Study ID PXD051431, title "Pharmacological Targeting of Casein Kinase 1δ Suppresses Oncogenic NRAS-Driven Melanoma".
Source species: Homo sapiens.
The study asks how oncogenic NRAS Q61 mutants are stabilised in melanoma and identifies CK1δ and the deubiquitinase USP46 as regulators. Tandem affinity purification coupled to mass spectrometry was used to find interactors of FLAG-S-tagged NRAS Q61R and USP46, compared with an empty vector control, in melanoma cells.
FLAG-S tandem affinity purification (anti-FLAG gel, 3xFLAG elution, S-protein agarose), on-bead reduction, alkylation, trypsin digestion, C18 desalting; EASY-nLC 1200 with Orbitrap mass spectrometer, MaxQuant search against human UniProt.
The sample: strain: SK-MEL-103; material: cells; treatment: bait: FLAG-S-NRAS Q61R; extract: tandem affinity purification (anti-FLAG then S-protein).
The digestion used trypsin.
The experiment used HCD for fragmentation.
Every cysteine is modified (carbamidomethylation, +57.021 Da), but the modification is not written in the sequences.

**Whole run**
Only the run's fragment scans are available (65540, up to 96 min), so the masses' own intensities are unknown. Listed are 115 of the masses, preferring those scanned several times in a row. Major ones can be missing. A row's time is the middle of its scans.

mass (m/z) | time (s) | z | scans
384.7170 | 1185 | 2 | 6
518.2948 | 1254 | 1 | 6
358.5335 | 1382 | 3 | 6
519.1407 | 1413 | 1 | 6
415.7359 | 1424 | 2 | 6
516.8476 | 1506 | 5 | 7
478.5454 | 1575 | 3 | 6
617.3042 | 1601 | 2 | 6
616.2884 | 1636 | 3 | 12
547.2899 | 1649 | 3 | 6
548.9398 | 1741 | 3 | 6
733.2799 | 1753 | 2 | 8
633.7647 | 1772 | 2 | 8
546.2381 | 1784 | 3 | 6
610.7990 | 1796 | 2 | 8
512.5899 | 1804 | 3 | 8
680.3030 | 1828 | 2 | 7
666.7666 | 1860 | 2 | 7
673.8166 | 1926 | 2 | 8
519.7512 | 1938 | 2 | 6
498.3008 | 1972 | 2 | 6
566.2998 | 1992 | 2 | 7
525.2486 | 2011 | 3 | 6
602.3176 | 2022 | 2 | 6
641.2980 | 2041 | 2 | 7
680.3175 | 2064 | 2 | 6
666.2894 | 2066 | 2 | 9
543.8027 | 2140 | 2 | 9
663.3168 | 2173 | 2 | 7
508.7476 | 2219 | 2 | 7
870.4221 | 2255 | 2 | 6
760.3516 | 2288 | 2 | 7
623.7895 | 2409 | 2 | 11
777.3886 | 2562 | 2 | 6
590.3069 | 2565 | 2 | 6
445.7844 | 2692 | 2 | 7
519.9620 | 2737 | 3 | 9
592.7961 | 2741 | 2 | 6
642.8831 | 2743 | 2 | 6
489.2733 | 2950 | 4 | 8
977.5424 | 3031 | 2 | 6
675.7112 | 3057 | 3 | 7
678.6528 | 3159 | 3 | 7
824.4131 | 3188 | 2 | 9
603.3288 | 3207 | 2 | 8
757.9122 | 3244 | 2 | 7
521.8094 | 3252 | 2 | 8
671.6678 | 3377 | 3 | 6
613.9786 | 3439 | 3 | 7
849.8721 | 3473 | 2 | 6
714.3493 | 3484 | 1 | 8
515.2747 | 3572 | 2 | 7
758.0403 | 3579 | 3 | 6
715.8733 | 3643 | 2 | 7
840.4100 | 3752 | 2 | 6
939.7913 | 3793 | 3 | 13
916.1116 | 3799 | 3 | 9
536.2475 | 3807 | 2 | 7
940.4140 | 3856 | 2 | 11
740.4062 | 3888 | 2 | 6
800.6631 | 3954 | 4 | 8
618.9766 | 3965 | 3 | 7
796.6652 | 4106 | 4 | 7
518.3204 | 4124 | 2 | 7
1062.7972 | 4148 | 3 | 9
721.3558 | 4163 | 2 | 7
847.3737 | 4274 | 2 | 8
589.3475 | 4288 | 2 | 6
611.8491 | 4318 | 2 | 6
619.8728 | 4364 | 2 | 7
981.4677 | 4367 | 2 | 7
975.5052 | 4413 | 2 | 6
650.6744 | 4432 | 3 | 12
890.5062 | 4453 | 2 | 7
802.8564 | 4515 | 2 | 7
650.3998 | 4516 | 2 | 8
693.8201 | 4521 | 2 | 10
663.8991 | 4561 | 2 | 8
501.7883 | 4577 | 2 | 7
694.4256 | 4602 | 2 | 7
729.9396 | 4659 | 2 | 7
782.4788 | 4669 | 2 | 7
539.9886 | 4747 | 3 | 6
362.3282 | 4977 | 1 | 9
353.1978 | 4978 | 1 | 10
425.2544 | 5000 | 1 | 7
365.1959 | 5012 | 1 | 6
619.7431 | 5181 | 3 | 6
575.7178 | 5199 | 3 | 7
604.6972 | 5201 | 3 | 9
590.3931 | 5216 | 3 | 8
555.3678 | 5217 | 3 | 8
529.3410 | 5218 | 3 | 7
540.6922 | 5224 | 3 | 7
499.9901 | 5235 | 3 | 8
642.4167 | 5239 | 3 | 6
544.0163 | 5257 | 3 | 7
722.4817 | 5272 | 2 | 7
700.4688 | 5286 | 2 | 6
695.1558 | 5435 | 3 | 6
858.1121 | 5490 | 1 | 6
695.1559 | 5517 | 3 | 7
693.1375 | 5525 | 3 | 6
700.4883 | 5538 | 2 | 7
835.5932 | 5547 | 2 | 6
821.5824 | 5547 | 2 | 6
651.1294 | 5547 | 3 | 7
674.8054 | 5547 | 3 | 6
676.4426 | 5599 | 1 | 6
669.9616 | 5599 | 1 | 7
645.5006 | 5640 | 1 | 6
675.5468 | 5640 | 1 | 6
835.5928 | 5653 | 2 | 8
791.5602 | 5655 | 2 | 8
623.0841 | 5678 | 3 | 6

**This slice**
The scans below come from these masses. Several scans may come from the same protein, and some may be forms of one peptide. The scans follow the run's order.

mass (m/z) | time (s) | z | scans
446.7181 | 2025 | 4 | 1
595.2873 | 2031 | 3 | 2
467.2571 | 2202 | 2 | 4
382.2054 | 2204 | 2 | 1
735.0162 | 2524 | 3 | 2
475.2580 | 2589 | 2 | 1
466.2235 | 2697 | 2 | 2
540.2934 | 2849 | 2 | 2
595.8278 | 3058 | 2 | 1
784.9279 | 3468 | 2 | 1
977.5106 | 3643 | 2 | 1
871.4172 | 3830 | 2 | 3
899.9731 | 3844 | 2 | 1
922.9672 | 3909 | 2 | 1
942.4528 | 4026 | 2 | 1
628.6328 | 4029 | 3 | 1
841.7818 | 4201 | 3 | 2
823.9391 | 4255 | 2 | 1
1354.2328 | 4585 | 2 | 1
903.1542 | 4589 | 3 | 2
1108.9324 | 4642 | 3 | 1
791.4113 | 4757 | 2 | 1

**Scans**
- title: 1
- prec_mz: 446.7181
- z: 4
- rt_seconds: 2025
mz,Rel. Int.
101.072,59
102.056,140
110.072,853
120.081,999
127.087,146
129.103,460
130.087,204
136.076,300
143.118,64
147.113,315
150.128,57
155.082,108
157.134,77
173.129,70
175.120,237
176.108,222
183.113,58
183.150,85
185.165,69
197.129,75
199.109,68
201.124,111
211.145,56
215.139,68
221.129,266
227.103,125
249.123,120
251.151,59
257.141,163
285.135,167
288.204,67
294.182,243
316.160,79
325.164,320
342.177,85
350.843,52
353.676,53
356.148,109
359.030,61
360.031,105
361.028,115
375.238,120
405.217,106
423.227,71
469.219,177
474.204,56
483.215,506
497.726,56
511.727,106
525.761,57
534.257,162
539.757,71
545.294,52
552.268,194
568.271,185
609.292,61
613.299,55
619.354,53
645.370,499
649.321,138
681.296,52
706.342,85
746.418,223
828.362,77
Sequences that fit:
* HFDKDHGGALGPEEFK: 99%
Source protein: Alpha-actinin-4 (ACTN4, O43707)
Identified fragments: 120.081 = imm. F, 110.072 = imm. H, 483.215 = b9++, 129.103 = y1-H2O, 325.164 = y5++, 147.113 = y1, 294.182 = y2, 130.087 = y1-NH3, 552.268 = y4, 568.271 = b11++, 285.135 = b2, 257.141 = a2, 534.257 = y4-H2O, 127.087 = int. GP-CO, 102.056 = imm. E, 649.321 = y5, 227.103 = int. PE, 356.148 = int. PEE, 155.082 = int. GP, 405.217 = y3-H2O, 706.342 = y6, 316.160 = y5-H2O++, 423.227 = y3, 539.757 = b10++, 199.109 = int. PE-CO, 353.676 = y6++

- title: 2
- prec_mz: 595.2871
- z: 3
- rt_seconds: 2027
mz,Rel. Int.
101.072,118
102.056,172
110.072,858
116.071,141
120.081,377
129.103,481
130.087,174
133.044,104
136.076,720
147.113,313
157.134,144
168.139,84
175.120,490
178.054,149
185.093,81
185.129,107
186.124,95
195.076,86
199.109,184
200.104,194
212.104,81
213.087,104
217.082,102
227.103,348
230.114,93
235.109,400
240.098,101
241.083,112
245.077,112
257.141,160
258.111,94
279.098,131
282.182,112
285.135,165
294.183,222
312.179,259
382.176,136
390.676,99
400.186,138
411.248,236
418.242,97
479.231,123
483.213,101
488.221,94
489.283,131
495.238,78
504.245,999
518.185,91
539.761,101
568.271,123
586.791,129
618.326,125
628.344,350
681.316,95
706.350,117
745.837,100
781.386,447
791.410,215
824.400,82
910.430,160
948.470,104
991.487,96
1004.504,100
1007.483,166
Same neutral mass as scan 1, in a different charge state and at about the same time. The peaks in common include scan 1's b2, b9++, b10++, b11++, y1, y2 and y6.
Sequences that fit:
* HFDKDHGGALGPEEFK: 99%
Source protein: Alpha-actinin-4 (ACTN4, O43707)
Identified fragments: 110.072 = imm. H, 129.103 = y1-H2O, 120.081 = imm. F, 147.113 = y1, 294.183 = y2, 130.087 = y1-NH3, 102.056 = imm. E, 285.135 = b2, 257.141 = a2, 568.271 = b11++, 706.350 = y6, 483.213 = b9++, 539.761 = b10++, 1004.504 = y10, 745.837 = b14++, 390.676 = b6++, 681.316 = b13++

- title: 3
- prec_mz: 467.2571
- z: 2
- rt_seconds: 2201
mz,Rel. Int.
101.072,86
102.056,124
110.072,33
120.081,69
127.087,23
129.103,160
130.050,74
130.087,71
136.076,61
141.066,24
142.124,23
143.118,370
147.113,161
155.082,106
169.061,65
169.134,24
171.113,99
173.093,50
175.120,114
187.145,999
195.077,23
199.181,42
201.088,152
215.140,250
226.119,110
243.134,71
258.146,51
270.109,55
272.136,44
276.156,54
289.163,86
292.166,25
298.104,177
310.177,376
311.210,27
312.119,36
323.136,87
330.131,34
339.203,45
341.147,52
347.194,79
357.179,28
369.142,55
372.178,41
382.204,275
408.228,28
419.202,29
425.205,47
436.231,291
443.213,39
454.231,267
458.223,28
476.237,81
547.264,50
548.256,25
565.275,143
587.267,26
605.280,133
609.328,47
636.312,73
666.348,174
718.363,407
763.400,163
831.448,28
Sequences that fit:
* AVPGALDYK: 99%
Source protein: Alpha-actinin-4 (ACTN4, O43707)
Identified fragments: 310.177 = y2, 143.118 = a2, 382.204 = y7++, 454.231 = int. PGALD, 666.348 = y6, 763.400 = y7, 147.113 = y1, 129.103 = y1-H2O, 226.119 = int. PGA, 171.113 = b2, 130.087 = y1-NH3, 136.076 = imm. Y, 609.328 = y5, 425.205 = y3, 339.203 = int. PGAL, 357.179 = int. GALD, 292.166 = y2-H2O

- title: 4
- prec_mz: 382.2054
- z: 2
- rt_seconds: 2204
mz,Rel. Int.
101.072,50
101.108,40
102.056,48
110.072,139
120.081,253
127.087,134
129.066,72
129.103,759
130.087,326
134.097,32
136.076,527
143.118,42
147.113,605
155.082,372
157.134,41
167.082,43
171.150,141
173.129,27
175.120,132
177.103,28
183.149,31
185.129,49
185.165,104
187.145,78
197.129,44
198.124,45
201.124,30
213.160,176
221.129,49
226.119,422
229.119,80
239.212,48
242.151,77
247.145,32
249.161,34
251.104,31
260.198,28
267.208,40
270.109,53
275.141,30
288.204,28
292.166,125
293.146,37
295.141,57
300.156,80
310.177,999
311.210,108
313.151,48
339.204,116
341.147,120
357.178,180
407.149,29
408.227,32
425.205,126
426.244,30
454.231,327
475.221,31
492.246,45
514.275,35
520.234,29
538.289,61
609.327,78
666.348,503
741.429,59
Relative to scan 3, this peptide measures about 170.10 Da lighter. Recurring here: that scan's y1, y2, y3, y5 and y6.
Sequences that fit:
* PGALDYK: 99%
Source protein: Alpha-actinin-4 (ACTN4, O43707)
Identified fragments: 310.177 = y2, 129.103 = y1-H2O, 147.113 = y1, 136.076 = imm. Y, 666.348 = y6, 226.119 = b3, 155.082 = b2, 454.231 = b5, 130.087 = y1-NH3, 357.178 = int. GALD, 127.087 = a2, 425.205 = y3, 292.166 = y2-H2O, 339.204 = b4, 311.210 = a4, 300.156 = int. ALD, 229.119 = int. LD, 609.327 = y5, 242.151 = int. GAL, 129.066 = int. GA, 538.289 = y4, 101.072 = int. GA-CO, 185.129 = int. AL, 198.124 = a3, 157.134 = int. AL-CO, 101.108 = imm. K, 201.124 = int. LD-CO

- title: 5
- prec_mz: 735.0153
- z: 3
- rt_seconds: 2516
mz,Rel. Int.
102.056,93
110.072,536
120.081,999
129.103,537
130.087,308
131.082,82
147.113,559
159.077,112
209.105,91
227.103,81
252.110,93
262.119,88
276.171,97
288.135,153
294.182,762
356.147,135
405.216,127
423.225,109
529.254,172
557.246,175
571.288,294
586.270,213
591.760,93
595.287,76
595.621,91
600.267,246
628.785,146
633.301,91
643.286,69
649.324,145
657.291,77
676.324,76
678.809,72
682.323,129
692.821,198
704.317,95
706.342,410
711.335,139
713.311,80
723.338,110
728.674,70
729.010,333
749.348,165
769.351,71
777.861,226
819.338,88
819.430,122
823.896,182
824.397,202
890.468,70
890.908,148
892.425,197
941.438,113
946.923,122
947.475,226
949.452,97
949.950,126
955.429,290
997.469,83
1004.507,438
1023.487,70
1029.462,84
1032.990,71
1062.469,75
Compared with scan 1, the neutral mass is about 419.18 Da heavier. Recurring here: scan 1's y1, y2, y3, y5 and y6. Shifted by that mass, divided by the ion's charge: scan 1's b2 to 704.317 (b6 here), b10++ to 749.348 (b14++ here), b11++ to 777.861 (b15++ here).
Sequences that fit:
* ASFNHFDKDHGGALGPEEFK: 99%
Source protein: Alpha-actinin-4 (ACTN4, O43707)
Identified fragments: 120.081 = imm. F, 294.182 = y2, 147.113 = y1, 129.103 = y1-H2O, 110.072 = imm. H, 1004.507 = y10, 706.342 = y6, 729.010 = p-H2O+++, 130.087 = y1-NH3, 571.288 = y11++, 955.429 = b18++, 600.267 = b10++, 777.861 = b15++, 824.397 = y15++ 13C, 892.425 = y16++, 823.896 = y15++, 557.246 = b5, 529.254 = a5, 749.348 = b14++, 288.135 = b3-H2O, 890.908 = b17++, 649.324 = y5, 711.335 = y19+++, 356.147 = int. PEE, 682.323 = y18+++, 405.216 = y3-H2O, 949.950 = y17++ 13C, 946.923 = b18-NH3++, 819.430 = y7, 159.077 = b2, 423.225 = y3, 949.452 = y17++, 276.171 = y2-H2O, 704.317 = b6, 102.056 = imm. E, 252.110 = int. NH, 633.301 = y17+++, 819.338 = b7, 262.119 = int. FN, 131.082 = a2, 227.103 = int. PE, 657.291 = b12++, 676.324 = a6, 1062.469 = b9, 769.351 = b15-NH3++, 890.468 = y8

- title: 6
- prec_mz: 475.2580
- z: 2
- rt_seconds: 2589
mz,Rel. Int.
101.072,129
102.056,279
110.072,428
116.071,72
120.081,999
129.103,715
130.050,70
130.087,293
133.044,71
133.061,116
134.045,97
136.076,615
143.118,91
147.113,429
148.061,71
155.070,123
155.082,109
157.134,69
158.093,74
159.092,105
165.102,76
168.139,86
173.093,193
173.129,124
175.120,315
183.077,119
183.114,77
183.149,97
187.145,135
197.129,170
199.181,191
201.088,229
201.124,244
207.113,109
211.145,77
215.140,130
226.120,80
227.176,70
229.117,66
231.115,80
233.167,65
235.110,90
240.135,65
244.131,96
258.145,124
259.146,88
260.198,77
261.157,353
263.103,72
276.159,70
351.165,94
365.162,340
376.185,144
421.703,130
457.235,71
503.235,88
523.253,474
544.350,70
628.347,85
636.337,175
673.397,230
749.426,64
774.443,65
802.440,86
Sequences that fit:
* EALIFDNK: 99%
Source protein: Alpha-actinin-4 (ACTN4, O43707) (or a close relative)
Identified fragments: 120.081 = imm. F, 129.103 = y1-H2O, 523.253 = y4, 147.113 = y1, 261.157 = y2, 130.087 = y1-NH3, 102.056 = a1, 201.088 = b2, 173.093 = a2, 636.337 = y5, 376.185 = y3, 183.077 = b2-H2O, 244.131 = y2-NH3, 802.440 = y7-H2O, 749.426 = y6

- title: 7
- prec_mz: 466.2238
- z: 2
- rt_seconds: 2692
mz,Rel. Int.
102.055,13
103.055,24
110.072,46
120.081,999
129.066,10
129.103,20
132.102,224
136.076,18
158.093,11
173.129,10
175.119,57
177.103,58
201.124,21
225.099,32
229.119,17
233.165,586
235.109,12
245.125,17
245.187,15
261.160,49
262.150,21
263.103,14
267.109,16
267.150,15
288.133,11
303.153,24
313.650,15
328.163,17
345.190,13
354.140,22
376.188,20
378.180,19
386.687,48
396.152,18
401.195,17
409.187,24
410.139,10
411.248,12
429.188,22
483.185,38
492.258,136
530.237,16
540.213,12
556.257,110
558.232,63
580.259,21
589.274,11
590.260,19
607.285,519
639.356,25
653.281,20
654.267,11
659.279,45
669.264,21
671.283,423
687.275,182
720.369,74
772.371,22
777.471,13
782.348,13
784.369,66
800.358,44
Sequences that fit:
* FIDFM[Oxidation]SR: 99%
Source protein: Alpha-actinin-4 (ACTN4, O43707) (or a close relative)
Identified fragments: 120.081 = imm. F, 233.165 = a2, 607.285 = y5-CH4SO, 671.283 = y5, 492.258 = y4-CH4SO, 556.257 = y4, 720.369 = y6-CH4SO, 784.369 = y6, 175.119 = y1, 261.160 = b2, 409.187 = y3, 201.124 = int. ID-CO, 262.150 = y2, 376.188 = b3, 229.119 = int. ID, 245.125 = y2-NH3, 263.103 = int. DF, 345.190 = y3-CH4SO, 235.109 = int. DF-CO, 158.093 = y1-NH3, 410.139 = int. DFM[Oxidation]

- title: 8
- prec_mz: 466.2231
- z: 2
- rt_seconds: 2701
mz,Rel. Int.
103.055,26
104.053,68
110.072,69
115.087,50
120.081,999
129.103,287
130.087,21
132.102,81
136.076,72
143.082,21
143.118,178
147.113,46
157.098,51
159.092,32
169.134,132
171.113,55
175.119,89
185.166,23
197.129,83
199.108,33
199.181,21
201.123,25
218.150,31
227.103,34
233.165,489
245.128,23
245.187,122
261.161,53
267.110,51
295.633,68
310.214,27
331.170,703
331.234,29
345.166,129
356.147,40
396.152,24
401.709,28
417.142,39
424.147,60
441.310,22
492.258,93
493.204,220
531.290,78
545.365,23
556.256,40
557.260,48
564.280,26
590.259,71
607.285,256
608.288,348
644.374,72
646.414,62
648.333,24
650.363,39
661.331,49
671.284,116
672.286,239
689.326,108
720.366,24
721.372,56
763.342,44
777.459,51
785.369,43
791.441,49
Sequences that fit:
* FIDFM[Oxidation]SR: 25%
* something unlisted: 75%
Source protein: Alpha-actinin-4 (ACTN4, O43707) (or a close relative), if the peptide is right
Identified fragments: 120.081 = imm. F, 233.165 = a2, 607.285 = y5-CH4SO, 671.284 = y5, 492.258 = y4-CH4SO, 175.119 = y1, 104.053 = imm. M, 261.161 = b2, 556.256 = y4, 720.366 = y6-CH4SO, 245.128 = y2-NH3

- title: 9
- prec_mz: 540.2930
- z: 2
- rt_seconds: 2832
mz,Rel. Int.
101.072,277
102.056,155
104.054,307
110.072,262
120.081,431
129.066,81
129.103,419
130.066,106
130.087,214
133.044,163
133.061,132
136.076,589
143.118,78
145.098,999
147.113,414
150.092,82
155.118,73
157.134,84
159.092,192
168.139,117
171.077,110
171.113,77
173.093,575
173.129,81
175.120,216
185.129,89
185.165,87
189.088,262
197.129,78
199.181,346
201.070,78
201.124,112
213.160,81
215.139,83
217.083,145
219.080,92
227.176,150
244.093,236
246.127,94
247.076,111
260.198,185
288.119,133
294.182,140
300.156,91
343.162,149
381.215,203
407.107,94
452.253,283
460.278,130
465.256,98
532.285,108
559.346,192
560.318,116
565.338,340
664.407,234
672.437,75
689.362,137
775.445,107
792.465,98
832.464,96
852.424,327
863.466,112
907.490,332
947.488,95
Sequences that fit:
* TADQVIASFK: 99%
Source protein: Alpha-actinin-4 (ACTN4, O43707)
Identified fragments: 145.098 = a2, 173.093 = b2, 120.081 = imm. F, 129.103 = y1-H2O, 147.113 = y1, 565.338 = y5, 907.490 = y8, 452.253 = y4, 101.072 = imm. Q, 664.407 = y6, 130.087 = y1-NH3, 381.215 = y3, 343.162 = int. DQV, 294.182 = y2, 288.119 = b3, 775.445 = y7-NH3, 792.465 = y7

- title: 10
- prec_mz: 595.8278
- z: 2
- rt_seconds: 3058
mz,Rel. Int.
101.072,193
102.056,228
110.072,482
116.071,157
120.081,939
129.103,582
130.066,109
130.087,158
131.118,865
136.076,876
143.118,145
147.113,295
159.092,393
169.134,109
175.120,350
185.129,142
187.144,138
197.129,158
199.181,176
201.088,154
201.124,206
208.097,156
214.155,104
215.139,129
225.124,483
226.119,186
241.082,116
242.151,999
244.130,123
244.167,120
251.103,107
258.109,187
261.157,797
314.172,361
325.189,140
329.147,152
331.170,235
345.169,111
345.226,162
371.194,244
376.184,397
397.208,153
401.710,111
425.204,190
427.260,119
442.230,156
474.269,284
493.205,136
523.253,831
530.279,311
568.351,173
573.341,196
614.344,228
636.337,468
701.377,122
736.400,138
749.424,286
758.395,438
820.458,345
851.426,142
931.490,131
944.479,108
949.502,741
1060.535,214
Relative to scan 6, the neutral mass is about 241.14 Da heavier. Recurring here: that scan's y1, y2, y3, y4, y5 and y6. Moved by the same mass: scan 6's b2 to 442.230 (b4 here).
Sequences that fit:
* IQEALIFDNK: 99%
Source protein: Alpha-actinin-4 (ACTN4, O43707) (or a close relative)
Identified fragments: 242.151 = b2, 120.081 = imm. F, 523.253 = y4, 261.157 = y2, 949.502 = y8, 129.103 = y1-H2O, 225.124 = b2-NH3, 636.337 = y5, 376.184 = y3, 314.172 = int. EAL, 820.458 = y7, 530.279 = y9-H2O++, 147.113 = y1, 749.424 = y6, 371.194 = b3, 102.056 = imm. E, 1060.535 = y9-NH3, 101.072 = imm. Q, 425.204 = b4-NH3, 258.109 = int. QE, 130.087 = y1-NH3, 442.230 = b4, 201.088 = int. EA, 329.147 = int. QEA, 185.129 = int. AL, 931.490 = y8-H2O, 244.130 = y2-NH3, 427.260 = int. EALI, 214.155 = a2

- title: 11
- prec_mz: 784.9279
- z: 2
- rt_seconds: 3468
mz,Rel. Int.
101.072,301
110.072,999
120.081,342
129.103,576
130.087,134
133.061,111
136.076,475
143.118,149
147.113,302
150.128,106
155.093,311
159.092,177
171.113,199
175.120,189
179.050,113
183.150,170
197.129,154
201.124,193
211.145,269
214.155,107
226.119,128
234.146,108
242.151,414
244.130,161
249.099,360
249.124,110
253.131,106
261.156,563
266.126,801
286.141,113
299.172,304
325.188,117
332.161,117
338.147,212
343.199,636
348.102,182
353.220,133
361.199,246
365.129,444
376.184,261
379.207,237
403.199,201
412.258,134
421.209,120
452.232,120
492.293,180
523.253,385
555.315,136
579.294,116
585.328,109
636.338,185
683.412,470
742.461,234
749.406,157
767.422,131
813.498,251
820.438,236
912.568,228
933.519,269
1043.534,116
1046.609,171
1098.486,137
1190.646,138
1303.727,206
Against scan 10, this peptide measures about 378.20 Da heavier. Recurring here: scan 10's y1, y2, y3, y4 and y5. Moved by the same mass: scan 10's b4 to 820.438 (b7 here).
Sequences that fit:
* HQLIQEALIFDNK: 99%
Source protein: Alpha-actinin-4 (ACTN4, O43707) (or a close relative)
Identified fragments: 110.072 = imm. H, 266.126 = b2, 129.103 = y1-H2O, 261.156 = y2, 242.151 = int. QL, 523.253 = y4, 249.099 = b2-NH3, 120.081 = imm. F, 147.113 = y1, 101.072 = imm. Q, 933.519 = b8, 376.184 = y3, 361.199 = b3-H2O, 379.207 = b3, 820.438 = b7, 1303.727 = y11, 636.338 = y5, 492.293 = b4, 1046.609 = b9, 244.130 = y2-NH3, 1190.646 = y10, 130.087 = y1-NH3, 214.155 = int. QL-CO

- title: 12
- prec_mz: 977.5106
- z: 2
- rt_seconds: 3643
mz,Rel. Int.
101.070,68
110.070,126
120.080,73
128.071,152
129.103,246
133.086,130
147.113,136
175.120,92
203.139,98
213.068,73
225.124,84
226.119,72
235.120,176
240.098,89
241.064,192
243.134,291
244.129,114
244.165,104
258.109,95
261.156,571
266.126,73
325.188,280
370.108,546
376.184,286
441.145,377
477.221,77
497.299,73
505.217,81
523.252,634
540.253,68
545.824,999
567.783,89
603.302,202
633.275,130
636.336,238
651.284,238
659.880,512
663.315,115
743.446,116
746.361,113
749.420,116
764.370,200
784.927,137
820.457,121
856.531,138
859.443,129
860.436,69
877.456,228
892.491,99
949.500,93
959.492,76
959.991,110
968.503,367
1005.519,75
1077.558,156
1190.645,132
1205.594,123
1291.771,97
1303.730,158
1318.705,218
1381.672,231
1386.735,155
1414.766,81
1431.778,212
Against scan 11, this peptide measures about 385.17 Da heavier. The peaks in common include that scan's y1, y2, y3, y4, y5, y10 and y11. Shifted by that mass: that scan's b2 to 651.284 (b5 here), b3 to 764.370 (b6 here), b4 to 877.456 (b7 here), b7 to 1205.594 (b10 here).
Sequences that fit:
* EQQHQLIQEALIFDNK: 99%
Source protein: Alpha-actinin-4 (ACTN4, O43707)
Identified fragments: 523.252 = y4, 261.156 = y2, 968.503 = p-H2O++, 376.184 = y3, 129.103 = y1-H2O, 636.336 = y5, 651.284 = b5, 877.456 = b7, 603.302 = b10++, 764.370 = b6, 1303.730 = y11, 1077.558 = y9, 784.927 = y13++, 147.113 = y1, 1190.645 = y10, 633.275 = b5-H2O, 859.443 = b7-H2O, 110.070 = imm. H, 1205.594 = b10, 820.457 = y7, 749.420 = y6, 244.129 = y2-NH3, 746.361 = b6-H2O, 258.109 = b2, 949.500 = y8, 240.098 = b2-H2O, 567.783 = b9++, 1414.766 = y12-NH3, 505.217 = b4-H2O, 1005.519 = b8, 120.080 = imm. F, 266.126 = int. QH, 860.436 = b7-NH3, 101.070 = imm. Q

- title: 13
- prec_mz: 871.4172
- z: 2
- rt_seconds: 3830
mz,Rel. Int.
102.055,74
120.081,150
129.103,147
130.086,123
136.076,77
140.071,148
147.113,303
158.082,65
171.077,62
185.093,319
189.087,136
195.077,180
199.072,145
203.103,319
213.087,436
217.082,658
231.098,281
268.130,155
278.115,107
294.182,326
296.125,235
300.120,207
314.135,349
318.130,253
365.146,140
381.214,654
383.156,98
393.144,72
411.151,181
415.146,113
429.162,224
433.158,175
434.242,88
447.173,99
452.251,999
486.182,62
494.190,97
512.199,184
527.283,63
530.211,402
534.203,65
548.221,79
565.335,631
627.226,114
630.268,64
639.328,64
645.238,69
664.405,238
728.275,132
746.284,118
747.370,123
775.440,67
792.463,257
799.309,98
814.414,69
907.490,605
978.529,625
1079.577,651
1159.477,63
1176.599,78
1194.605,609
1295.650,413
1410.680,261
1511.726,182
Against scan 9, the neutral mass is about 662.25 Da heavier. Shared peaks include scan 9's y1, y2, y3, y4, y5, y6, y7 and y8.
Sequences that fit:
* ETTDTDTADQVIASFK: 99%
Source protein: Alpha-actinin-4 (ACTN4, O43707)
Identified fragments: 452.251 = y4, 217.082 = int. TD, 381.214 = y3, 1079.577 = y10, 565.335 = y5, 978.529 = y9, 1194.605 = y11, 907.490 = y8, 213.087 = b2-H2O, 1295.650 = y12, 530.211 = b5-H2O, 314.135 = b3-H2O, 294.182 = y2, 203.103 = a2, 147.113 = y1, 231.098 = b2, 1410.680 = y13, 792.463 = y7, 318.130 = int. TTD, 664.405 = y6, 429.162 = b4-H2O, 300.120 = int. TTD-H2O, 1511.726 = y14, 433.158 = int. TDTD, 120.081 = imm. F, 129.103 = y1-H2O, 199.072 = int. TD-H2O, 189.087 = int. TD-CO, 130.086 = y1-NH3, 746.284 = b7-H2O, 447.173 = b4, 434.242 = y4-H2O, 548.221 = b5, 1176.599 = y11-H2O, 102.055 = a1, 645.238 = b6-H2O, 775.440 = y7-NH3, 639.328 = y12-H2O++, 1159.477 = b11-H2O

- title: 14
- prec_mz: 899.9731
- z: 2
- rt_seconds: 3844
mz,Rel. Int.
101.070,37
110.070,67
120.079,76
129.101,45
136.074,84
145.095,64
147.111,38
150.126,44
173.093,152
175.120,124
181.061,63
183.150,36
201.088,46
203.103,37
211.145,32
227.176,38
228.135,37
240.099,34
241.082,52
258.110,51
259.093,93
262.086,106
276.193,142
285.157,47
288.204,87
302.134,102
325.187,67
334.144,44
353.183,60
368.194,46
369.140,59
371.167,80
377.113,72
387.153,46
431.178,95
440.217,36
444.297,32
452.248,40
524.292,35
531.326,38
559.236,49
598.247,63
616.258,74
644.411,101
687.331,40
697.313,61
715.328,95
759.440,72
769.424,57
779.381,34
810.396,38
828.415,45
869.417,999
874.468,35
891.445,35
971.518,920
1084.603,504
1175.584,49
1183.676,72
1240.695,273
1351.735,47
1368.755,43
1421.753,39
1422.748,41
Sequences that fit:
* TAEEQGVLPDDLSGVIR: 99%
Source protein: Guanine nucleotide-binding protein G(i) subunit alpha-2 (GNAI2, P04899)
Identified fragments: 971.518 = y9, 1084.603 = y10, 1240.695 = y12, 173.093 = b2, 175.120 = y1, 302.134 = b3, 644.411 = y6, 431.178 = b4, 715.328 = b7, 259.093 = int. EE, 288.204 = y2, 616.258 = b6, 759.440 = y7, 1183.676 = y11, 145.095 = a2, 598.247 = b6-H2O, 697.313 = b7-H2O, 369.140 = int. EEQ-H2O, 241.082 = int. EE-H2O, 258.110 = int. EQ, 559.236 = b5, 285.157 = int. QGV, 1351.735 = y13-NH3, 387.153 = int. EEQ, 201.088 = int. AE, 828.415 = b8, 1368.755 = y13, 687.331 = a7, 810.396 = b8-H2O, 531.326 = y5, 101.070 = imm. Q, 183.150 = int. LP-CO, 874.468 = y8, 891.445 = p-NH3++, 240.099 = int. EQ-H2O, 444.297 = y4, 211.145 = int. LP

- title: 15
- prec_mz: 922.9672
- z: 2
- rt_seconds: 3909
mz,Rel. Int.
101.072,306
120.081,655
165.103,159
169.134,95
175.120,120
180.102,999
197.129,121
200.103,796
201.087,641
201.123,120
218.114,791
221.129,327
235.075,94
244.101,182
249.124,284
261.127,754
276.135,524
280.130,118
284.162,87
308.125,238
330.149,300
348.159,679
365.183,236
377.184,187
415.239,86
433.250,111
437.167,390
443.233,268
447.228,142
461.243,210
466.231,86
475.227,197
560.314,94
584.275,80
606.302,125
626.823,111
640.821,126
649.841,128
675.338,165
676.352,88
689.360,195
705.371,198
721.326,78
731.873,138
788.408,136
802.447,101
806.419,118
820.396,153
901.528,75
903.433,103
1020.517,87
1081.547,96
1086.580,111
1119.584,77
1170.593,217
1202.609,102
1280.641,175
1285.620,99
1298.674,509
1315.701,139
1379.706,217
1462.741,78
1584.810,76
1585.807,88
Sequences that fit:
* IM[Oxidation]SLVDPNHSGLVTFQA: 99%
Source protein: Alpha-actinin-4 (ACTN4, O43707)
Identified fragments: 200.103 = y2-H2O, 218.114 = y2, 261.127 = b2, 348.159 = b3, 120.081 = imm. F, 201.087 = y2-NH3, 276.135 = int. FQ, 221.129 = int. TF-CO, 101.072 = imm. Q, 330.149 = b3-H2O, 249.124 = int. TF, 443.233 = b4-H2O, 365.183 = y3, 1379.706 = b13, 1170.593 = y11, 461.243 = b4, 377.184 = int. TFQ, 1280.641 = b12, 675.338 = b6, 447.228 = int. M[Oxidation]SLV, 1315.701 = b13-CH4SO, 731.873 = b14-H2O++, 640.821 = b12++, 606.302 = int. PNHSGL, 197.129 = b2-CH4SO, 201.123 = int. SL, 433.250 = a4, 1285.620 = y12, 235.075 = int. M[Oxidation]S, 560.314 = b5, 1585.807 = y15 13C, 284.162 = b3-CH4SO, 466.231 = y4, 584.275 = b11++, 1462.741 = b14-H2O, 1584.810 = y15

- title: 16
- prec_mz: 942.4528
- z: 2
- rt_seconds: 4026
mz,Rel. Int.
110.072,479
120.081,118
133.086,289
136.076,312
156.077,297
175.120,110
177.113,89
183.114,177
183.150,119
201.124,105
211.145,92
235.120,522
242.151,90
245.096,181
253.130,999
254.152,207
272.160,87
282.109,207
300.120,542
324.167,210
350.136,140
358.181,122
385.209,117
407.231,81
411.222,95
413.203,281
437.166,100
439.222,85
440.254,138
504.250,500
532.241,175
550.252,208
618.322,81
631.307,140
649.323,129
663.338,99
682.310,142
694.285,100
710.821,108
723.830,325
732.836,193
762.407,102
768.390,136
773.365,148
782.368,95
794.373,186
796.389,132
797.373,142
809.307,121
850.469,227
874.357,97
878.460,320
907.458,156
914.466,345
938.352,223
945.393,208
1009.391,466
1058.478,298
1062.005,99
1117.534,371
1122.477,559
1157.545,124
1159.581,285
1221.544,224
Sequences that fit:
* LSAYDLVLAEDEEM[Oxidation]NR: 90%
Source protein: Guanine nucleotide-binding protein G(i) subunit alpha-2 (GNAI2, P04899)
Identified fragments: 1122.477 = y9, 1009.391 = y8, 136.076 = imm. Y, 1058.478 = y9-CH4SO, 1221.544 = y10, 938.352 = y7, 945.393 = y8-CH4SO, 550.252 = b5, 254.152 = b3-H2O, 183.114 = b2-H2O, 532.241 = b5-H2O, 350.136 = int. AYD, 1157.545 = y10-CH4SO, 809.307 = y6, 175.120 = y1, 201.124 = b2, 762.407 = b7, 437.166 = int. SAYD, 694.285 = y5, 663.338 = b6, 874.357 = y7-CH4SO, 272.160 = b3

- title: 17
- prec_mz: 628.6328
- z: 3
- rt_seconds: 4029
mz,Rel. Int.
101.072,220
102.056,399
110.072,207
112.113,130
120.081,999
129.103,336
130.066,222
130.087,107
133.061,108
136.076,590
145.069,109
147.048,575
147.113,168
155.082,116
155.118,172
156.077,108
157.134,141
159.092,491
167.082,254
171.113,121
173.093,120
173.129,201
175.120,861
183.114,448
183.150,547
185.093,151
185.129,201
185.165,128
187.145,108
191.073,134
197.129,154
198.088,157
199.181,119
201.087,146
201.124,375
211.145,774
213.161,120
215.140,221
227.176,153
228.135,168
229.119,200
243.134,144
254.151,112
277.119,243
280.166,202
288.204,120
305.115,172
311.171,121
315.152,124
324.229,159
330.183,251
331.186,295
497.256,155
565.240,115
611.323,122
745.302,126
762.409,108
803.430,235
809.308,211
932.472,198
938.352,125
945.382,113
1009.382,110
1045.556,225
Same neutral mass as scan 16, in a different charge state and at about the same time. Shared peaks include that scan's b2, b7, y1, y6, y7 and y8.
Sequences that fit:
* LSAYDLVLAEDEEM[Oxidation]NR: 90%
Source protein: Guanine nucleotide-binding protein G(i) subunit alpha-2 (GNAI2, P04899)
Identified fragments: 175.120 = y1, 136.076 = imm. Y, 183.114 = b2-H2O, 102.056 = imm. E, 201.124 = b2, 809.308 = y6, 173.129 = a2, 938.352 = y7, 565.240 = y4, 254.151 = b3-H2O, 1009.382 = y8, 762.409 = b7

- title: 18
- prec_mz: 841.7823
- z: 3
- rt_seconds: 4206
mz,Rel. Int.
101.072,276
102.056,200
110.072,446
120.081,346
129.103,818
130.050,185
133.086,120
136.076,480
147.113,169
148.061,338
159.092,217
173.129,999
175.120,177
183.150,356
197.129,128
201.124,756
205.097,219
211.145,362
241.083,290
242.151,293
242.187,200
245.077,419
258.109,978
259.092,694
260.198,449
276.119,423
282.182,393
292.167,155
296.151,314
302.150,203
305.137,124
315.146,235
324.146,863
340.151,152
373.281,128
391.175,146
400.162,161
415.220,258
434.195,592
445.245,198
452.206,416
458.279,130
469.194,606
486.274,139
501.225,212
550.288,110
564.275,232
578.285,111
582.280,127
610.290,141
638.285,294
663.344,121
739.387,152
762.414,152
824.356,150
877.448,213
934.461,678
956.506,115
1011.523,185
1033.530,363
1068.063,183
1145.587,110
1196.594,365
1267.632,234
Sequences that fit:
* SIVDYKPNLDLLEQQHQLIQE: 90%
Source protein: Alpha-actinin-4 (ACTN4, O43707)
Identified fragments: 173.129 = a2, 258.109 = y2-H2O, 201.124 = b2, 259.092 = y2-NH3, 136.076 = imm. Y, 110.072 = imm. H, 276.119 = y2, 282.182 = b3-H2O, 148.061 = y1, 101.072 = imm. Q, 415.220 = b4, 877.448 = y7-H2O, 102.056 = imm. E, 1011.523 = b17++, 130.050 = y1-H2O, 1068.063 = b18++, 578.285 = b5, 550.288 = a5, 1145.587 = b10

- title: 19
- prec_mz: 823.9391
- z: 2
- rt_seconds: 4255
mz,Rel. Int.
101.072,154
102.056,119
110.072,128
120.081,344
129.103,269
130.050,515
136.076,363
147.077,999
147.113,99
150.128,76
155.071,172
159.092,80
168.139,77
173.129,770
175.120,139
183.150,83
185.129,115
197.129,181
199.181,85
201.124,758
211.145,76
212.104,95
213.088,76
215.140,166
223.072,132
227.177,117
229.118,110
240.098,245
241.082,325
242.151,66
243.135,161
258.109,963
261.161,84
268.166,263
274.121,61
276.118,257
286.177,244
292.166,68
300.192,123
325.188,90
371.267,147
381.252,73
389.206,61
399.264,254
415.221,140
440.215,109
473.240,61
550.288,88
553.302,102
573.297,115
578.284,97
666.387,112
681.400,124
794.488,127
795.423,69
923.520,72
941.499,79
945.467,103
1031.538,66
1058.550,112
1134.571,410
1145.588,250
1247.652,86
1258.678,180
Compared with scan 18, this peptide measures about 876.46 Da lighter. Shared peaks include scan 18's b2, b4, b5 and b10. Moved by the same mass, divided by the ion's charge: scan 18's b17++ to 573.297 (b10++ here).
Sequences that fit:
* SIVDYKPNLDLLEQ: 99%
Source protein: Alpha-actinin-4 (ACTN4, O43707)
Identified fragments: 147.077 = y1, 258.109 = y2-H2O, 173.129 = a2, 201.124 = b2, 130.050 = y1-NH3, 136.076 = imm. Y, 276.118 = y2, 1145.588 = b10, 1258.678 = b11, 215.140 = int. LE-CO, 243.135 = int. LE, 101.072 = imm. Q, 415.221 = b4, 300.192 = b3, 102.056 = imm. E, 227.177 = int. LL, 573.297 = b10++, 666.387 = int. PNLDLL, 229.118 = int. LD, 440.215 = int. PNLD, 553.302 = int. PNLDL, 578.284 = b5, 212.104 = int. PN, 325.188 = int. PNL, 550.288 = a5, 199.181 = int. LL-CO, 941.499 = y8, 292.166 = int. YK, 389.206 = y3

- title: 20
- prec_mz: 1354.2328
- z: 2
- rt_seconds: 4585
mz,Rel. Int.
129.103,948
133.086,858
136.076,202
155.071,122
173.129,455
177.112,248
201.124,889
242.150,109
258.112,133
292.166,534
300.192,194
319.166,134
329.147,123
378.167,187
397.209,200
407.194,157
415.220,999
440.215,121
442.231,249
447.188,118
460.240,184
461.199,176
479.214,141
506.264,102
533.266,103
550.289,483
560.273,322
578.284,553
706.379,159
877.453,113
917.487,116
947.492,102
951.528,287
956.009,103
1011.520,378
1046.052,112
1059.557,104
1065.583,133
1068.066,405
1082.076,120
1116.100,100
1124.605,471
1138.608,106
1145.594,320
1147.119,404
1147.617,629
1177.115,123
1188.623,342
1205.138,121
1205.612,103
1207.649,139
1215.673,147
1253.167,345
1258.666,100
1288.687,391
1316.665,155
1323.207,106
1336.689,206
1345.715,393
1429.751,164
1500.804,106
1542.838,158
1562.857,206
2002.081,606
Compared with scan 18, this peptide measures about 184.13 Da heavier. Recurring here: scan 18's b2, b4, b5, b10, b17++ and b18++. Shifted by that mass: scan 18's y2 to 460.240 (y4 here).
Sequences that fit:
* SIVDYKPNLDLLEQQHQLIQEAL: 99%
Source protein: Alpha-actinin-4 (ACTN4, O43707)
Identified fragments: 415.220 = b4, 201.124 = b2, 1147.617 = y19++ 13C, 2002.081 = y17, 578.284 = b5, 292.166 = int. YK, 550.289 = a5, 1124.605 = b19++, 173.129 = a2, 1068.066 = b18++, 1147.119 = y19++, 1345.715 = p-NH3++, 1288.687 = b22++, 1011.520 = b17++, 1253.167 = b21++, 1188.623 = b20++, 560.273 = b5-H2O, 1145.594 = b10, 951.528 = y8, 442.231 = y4-H2O, 1562.857 = y13, 1336.689 = y11, 136.076 = imm. Y, 397.209 = b4-H2O, 300.192 = b3, 378.167 = int. VDY, 460.240 = y4, 706.379 = b6, 407.194 = int. DYK, 1207.649 = y10, 1065.583 = y18++, 329.147 = int. QEA, 440.215 = int. PNLD, 242.150 = int. QL, 1500.804 = b13, 1138.608 = y19-NH3++, 1059.557 = b18-NH3++, 947.492 = b16++, 506.264 = int. VDYK, 1258.666 = b11, 1116.100 = b19-NH3++

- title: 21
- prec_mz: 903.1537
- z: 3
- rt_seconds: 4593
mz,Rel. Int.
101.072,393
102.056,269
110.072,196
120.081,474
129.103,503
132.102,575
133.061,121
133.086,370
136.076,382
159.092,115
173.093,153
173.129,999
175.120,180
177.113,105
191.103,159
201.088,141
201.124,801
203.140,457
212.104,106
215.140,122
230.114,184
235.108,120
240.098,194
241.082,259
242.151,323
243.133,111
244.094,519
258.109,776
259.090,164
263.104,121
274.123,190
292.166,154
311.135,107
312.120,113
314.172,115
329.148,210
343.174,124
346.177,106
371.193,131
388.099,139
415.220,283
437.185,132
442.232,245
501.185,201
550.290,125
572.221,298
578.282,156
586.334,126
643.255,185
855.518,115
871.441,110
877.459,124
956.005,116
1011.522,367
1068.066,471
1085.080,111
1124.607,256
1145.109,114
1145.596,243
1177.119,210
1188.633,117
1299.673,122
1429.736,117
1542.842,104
Same neutral mass as scan 20, at another charge and at about the same time. The peaks in common include that scan's b2, b4, b5, b10, b17++, b18++, b19++ and b20++.
Sequences that fit:
* SIVDYKPNLDLLEQQHQLIQEAL: 90%
Source protein: Alpha-actinin-4 (ACTN4, O43707)
Identified fragments: 173.129 = a2, 201.124 = b2, 132.102 = y1, 1068.066 = b18++, 203.140 = y2, 101.072 = imm. Q, 136.076 = imm. Y, 1011.522 = b17++, 415.220 = b4, 102.056 = imm. E, 1124.607 = b19++, 442.232 = y4-H2O, 1145.596 = b10, 329.148 = int. QEA, 110.072 = imm. H, 578.282 = b5, 371.193 = int. LEQ, 550.290 = a5, 1188.633 = b20++, 314.172 = y3-H2O, 311.135 = int. QEA-H2O

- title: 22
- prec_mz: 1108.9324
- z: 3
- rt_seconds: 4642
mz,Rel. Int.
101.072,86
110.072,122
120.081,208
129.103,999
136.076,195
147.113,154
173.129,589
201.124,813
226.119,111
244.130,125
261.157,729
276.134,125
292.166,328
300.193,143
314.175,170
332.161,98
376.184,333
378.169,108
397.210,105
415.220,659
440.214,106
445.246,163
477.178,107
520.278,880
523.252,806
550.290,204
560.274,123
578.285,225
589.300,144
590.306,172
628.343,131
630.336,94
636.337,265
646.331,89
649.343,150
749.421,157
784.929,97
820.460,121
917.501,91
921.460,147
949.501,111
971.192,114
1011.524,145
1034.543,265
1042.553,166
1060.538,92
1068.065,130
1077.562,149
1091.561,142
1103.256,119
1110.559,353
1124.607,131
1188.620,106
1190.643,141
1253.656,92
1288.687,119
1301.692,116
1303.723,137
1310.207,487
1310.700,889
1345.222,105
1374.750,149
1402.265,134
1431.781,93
Relative to scan 20, the neutral mass is about 617.32 Da heavier. Shared peaks include scan 20's b2, b3, b4, b5, b17++, b18++, b19++ and b22++. Shifted by that mass: scan 20's y4 to 1077.562 (y9 here).
Sequences that fit:
* SIVDYKPNLDLLEQQHQLIQEALIFDNK: 99%
Source protein: Alpha-actinin-4 (ACTN4, O43707)
Identified fragments: 129.103 = y1-H2O, 1310.700 = y22++ 13C, 201.124 = b2, 523.252 = y4, 261.157 = y2, 415.220 = b4, 173.129 = a2, 1310.207 = y22++, 376.184 = y3, 292.166 = int. YK, 636.337 = y5, 578.285 = b5, 120.081 = imm. F, 550.290 = a5, 136.076 = imm. Y, 314.175 = int. EAL, 749.421 = y6, 147.113 = y1, 1077.562 = y9, 1011.524 = b17++, 300.193 = b3, 1190.643 = y10, 1303.723 = y11, 1124.607 = b19++, 1068.065 = b18++, 244.130 = y2-NH3, 560.274 = b5-H2O, 110.072 = imm. H, 820.460 = y7, 1103.256 = p-NH3+++, 1288.687 = b22++, 1301.692 = y22-NH3++, 949.501 = y8, 378.169 = int. VDY, 440.214 = int. PNLD, 1345.222 = b23++, 397.210 = b4-H2O, 784.929 = y13++, 1431.781 = y12, 1060.538 = y9-NH3, 101.072 = imm. Q

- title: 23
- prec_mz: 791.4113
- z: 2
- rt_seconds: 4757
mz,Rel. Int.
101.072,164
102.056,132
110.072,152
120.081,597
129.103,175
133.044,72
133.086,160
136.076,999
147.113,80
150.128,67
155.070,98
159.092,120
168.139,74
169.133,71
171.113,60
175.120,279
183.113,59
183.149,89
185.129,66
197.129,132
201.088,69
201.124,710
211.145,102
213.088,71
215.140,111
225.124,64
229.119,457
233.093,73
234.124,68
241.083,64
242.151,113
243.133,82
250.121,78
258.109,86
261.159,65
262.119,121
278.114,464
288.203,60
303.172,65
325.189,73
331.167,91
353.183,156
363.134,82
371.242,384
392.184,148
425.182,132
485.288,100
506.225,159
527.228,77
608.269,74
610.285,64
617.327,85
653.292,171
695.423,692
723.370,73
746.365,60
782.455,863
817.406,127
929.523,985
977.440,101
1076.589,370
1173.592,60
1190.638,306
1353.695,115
Sequences that fit:
* DIYNFFSPLNPVR: 99%
Source protein: Heterogeneous nuclear ribonucleoprotein H (HNRNPH1, P31943) (or a close relative)
Identified fragments: 136.076 = imm. Y, 929.523 = y8, 782.455 = y7, 201.124 = a2, 695.423 = y6, 120.081 = imm. F, 278.114 = int. YN, 229.119 = b2, 371.242 = y3, 1076.589 = y9, 1190.638 = y10, 175.120 = y1, 653.292 = b5, 506.225 = b4, 392.184 = b3, 197.129 = int. PV, 425.182 = int. YNF, 262.119 = int. NF, 1353.695 = y11, 211.145 = int. PL, 485.288 = y4, 183.149 = int. PL-CO, 250.121 = int. YN-CO, 325.189 = int. PLN, 169.133 = int. PV-CO, 234.124 = int. NF-CO

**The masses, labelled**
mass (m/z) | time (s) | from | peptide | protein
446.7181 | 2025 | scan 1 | HFDKDHGGALGPEEFK | ACTN4
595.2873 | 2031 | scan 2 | HFDKDHGGALGPEEFK | ACTN4
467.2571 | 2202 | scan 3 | AVPGALDYK | ACTN4
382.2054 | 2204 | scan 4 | PGALDYK | ACTN4
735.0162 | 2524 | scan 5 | ASFNHFDKDHGGALGPEEFK | ACTN4
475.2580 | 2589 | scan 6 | EALIFDNK | ACTN4 (or a close relative)
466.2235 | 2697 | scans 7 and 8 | FIDFM[Oxidation]SR | ACTN4 (or a close relative)
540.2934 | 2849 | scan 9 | TADQVIASFK | ACTN4
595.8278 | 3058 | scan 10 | IQEALIFDNK | ACTN4 (or a close relative)
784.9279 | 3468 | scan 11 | HQLIQEALIFDNK | ACTN4 (or a close relative)
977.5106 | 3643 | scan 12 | EQQHQLIQEALIFDNK | ACTN4
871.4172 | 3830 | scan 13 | ETTDTDTADQVIASFK | ACTN4
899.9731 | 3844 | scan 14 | TAEEQGVLPDDLSGVIR | GNAI2
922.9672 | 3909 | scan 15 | IM[Oxidation]SLVDPNHSGLVTFQA | ACTN4
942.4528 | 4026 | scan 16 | LSAYDLVLAEDEEM[Oxidation]NR | GNAI2
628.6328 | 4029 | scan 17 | LSAYDLVLAEDEEM[Oxidation]NR | GNAI2
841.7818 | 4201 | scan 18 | SIVDYKPNLDLLEQQHQLIQE | ACTN4
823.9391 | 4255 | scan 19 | SIVDYKPNLDLLEQ | ACTN4
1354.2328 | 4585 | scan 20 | SIVDYKPNLDLLEQQHQLIQEAL | ACTN4
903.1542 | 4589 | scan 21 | SIVDYKPNLDLLEQQHQLIQEAL | ACTN4
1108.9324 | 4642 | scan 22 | SIVDYKPNLDLLEQQHQLIQEALIFDNK | ACTN4
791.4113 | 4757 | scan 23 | DIYNFFSPLNPVR | HNRNPH1 (or a close relative)

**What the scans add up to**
- Scans 1, 2, 3, 4, 5, 6, 7, 9, 10, 11, 12, 13, 15, 18, 19, 20, 21 and 22: 16 peptides of Alpha-actinin-4 (ACTN4, O43707). These scans cover residues 696-723, 772-791, 814-853 and 891-899 of its 911 residues. 4 of the peptides could also come from a close relative. Scan 8 may belong here too.
- Scans 14, 16 and 17: 2 peptides of Guanine nucleotide-binding protein G(i) subunit alpha-2 (GNAI2, P04899). These scans cover residues 113-129 and 228-243 of its 355 residues.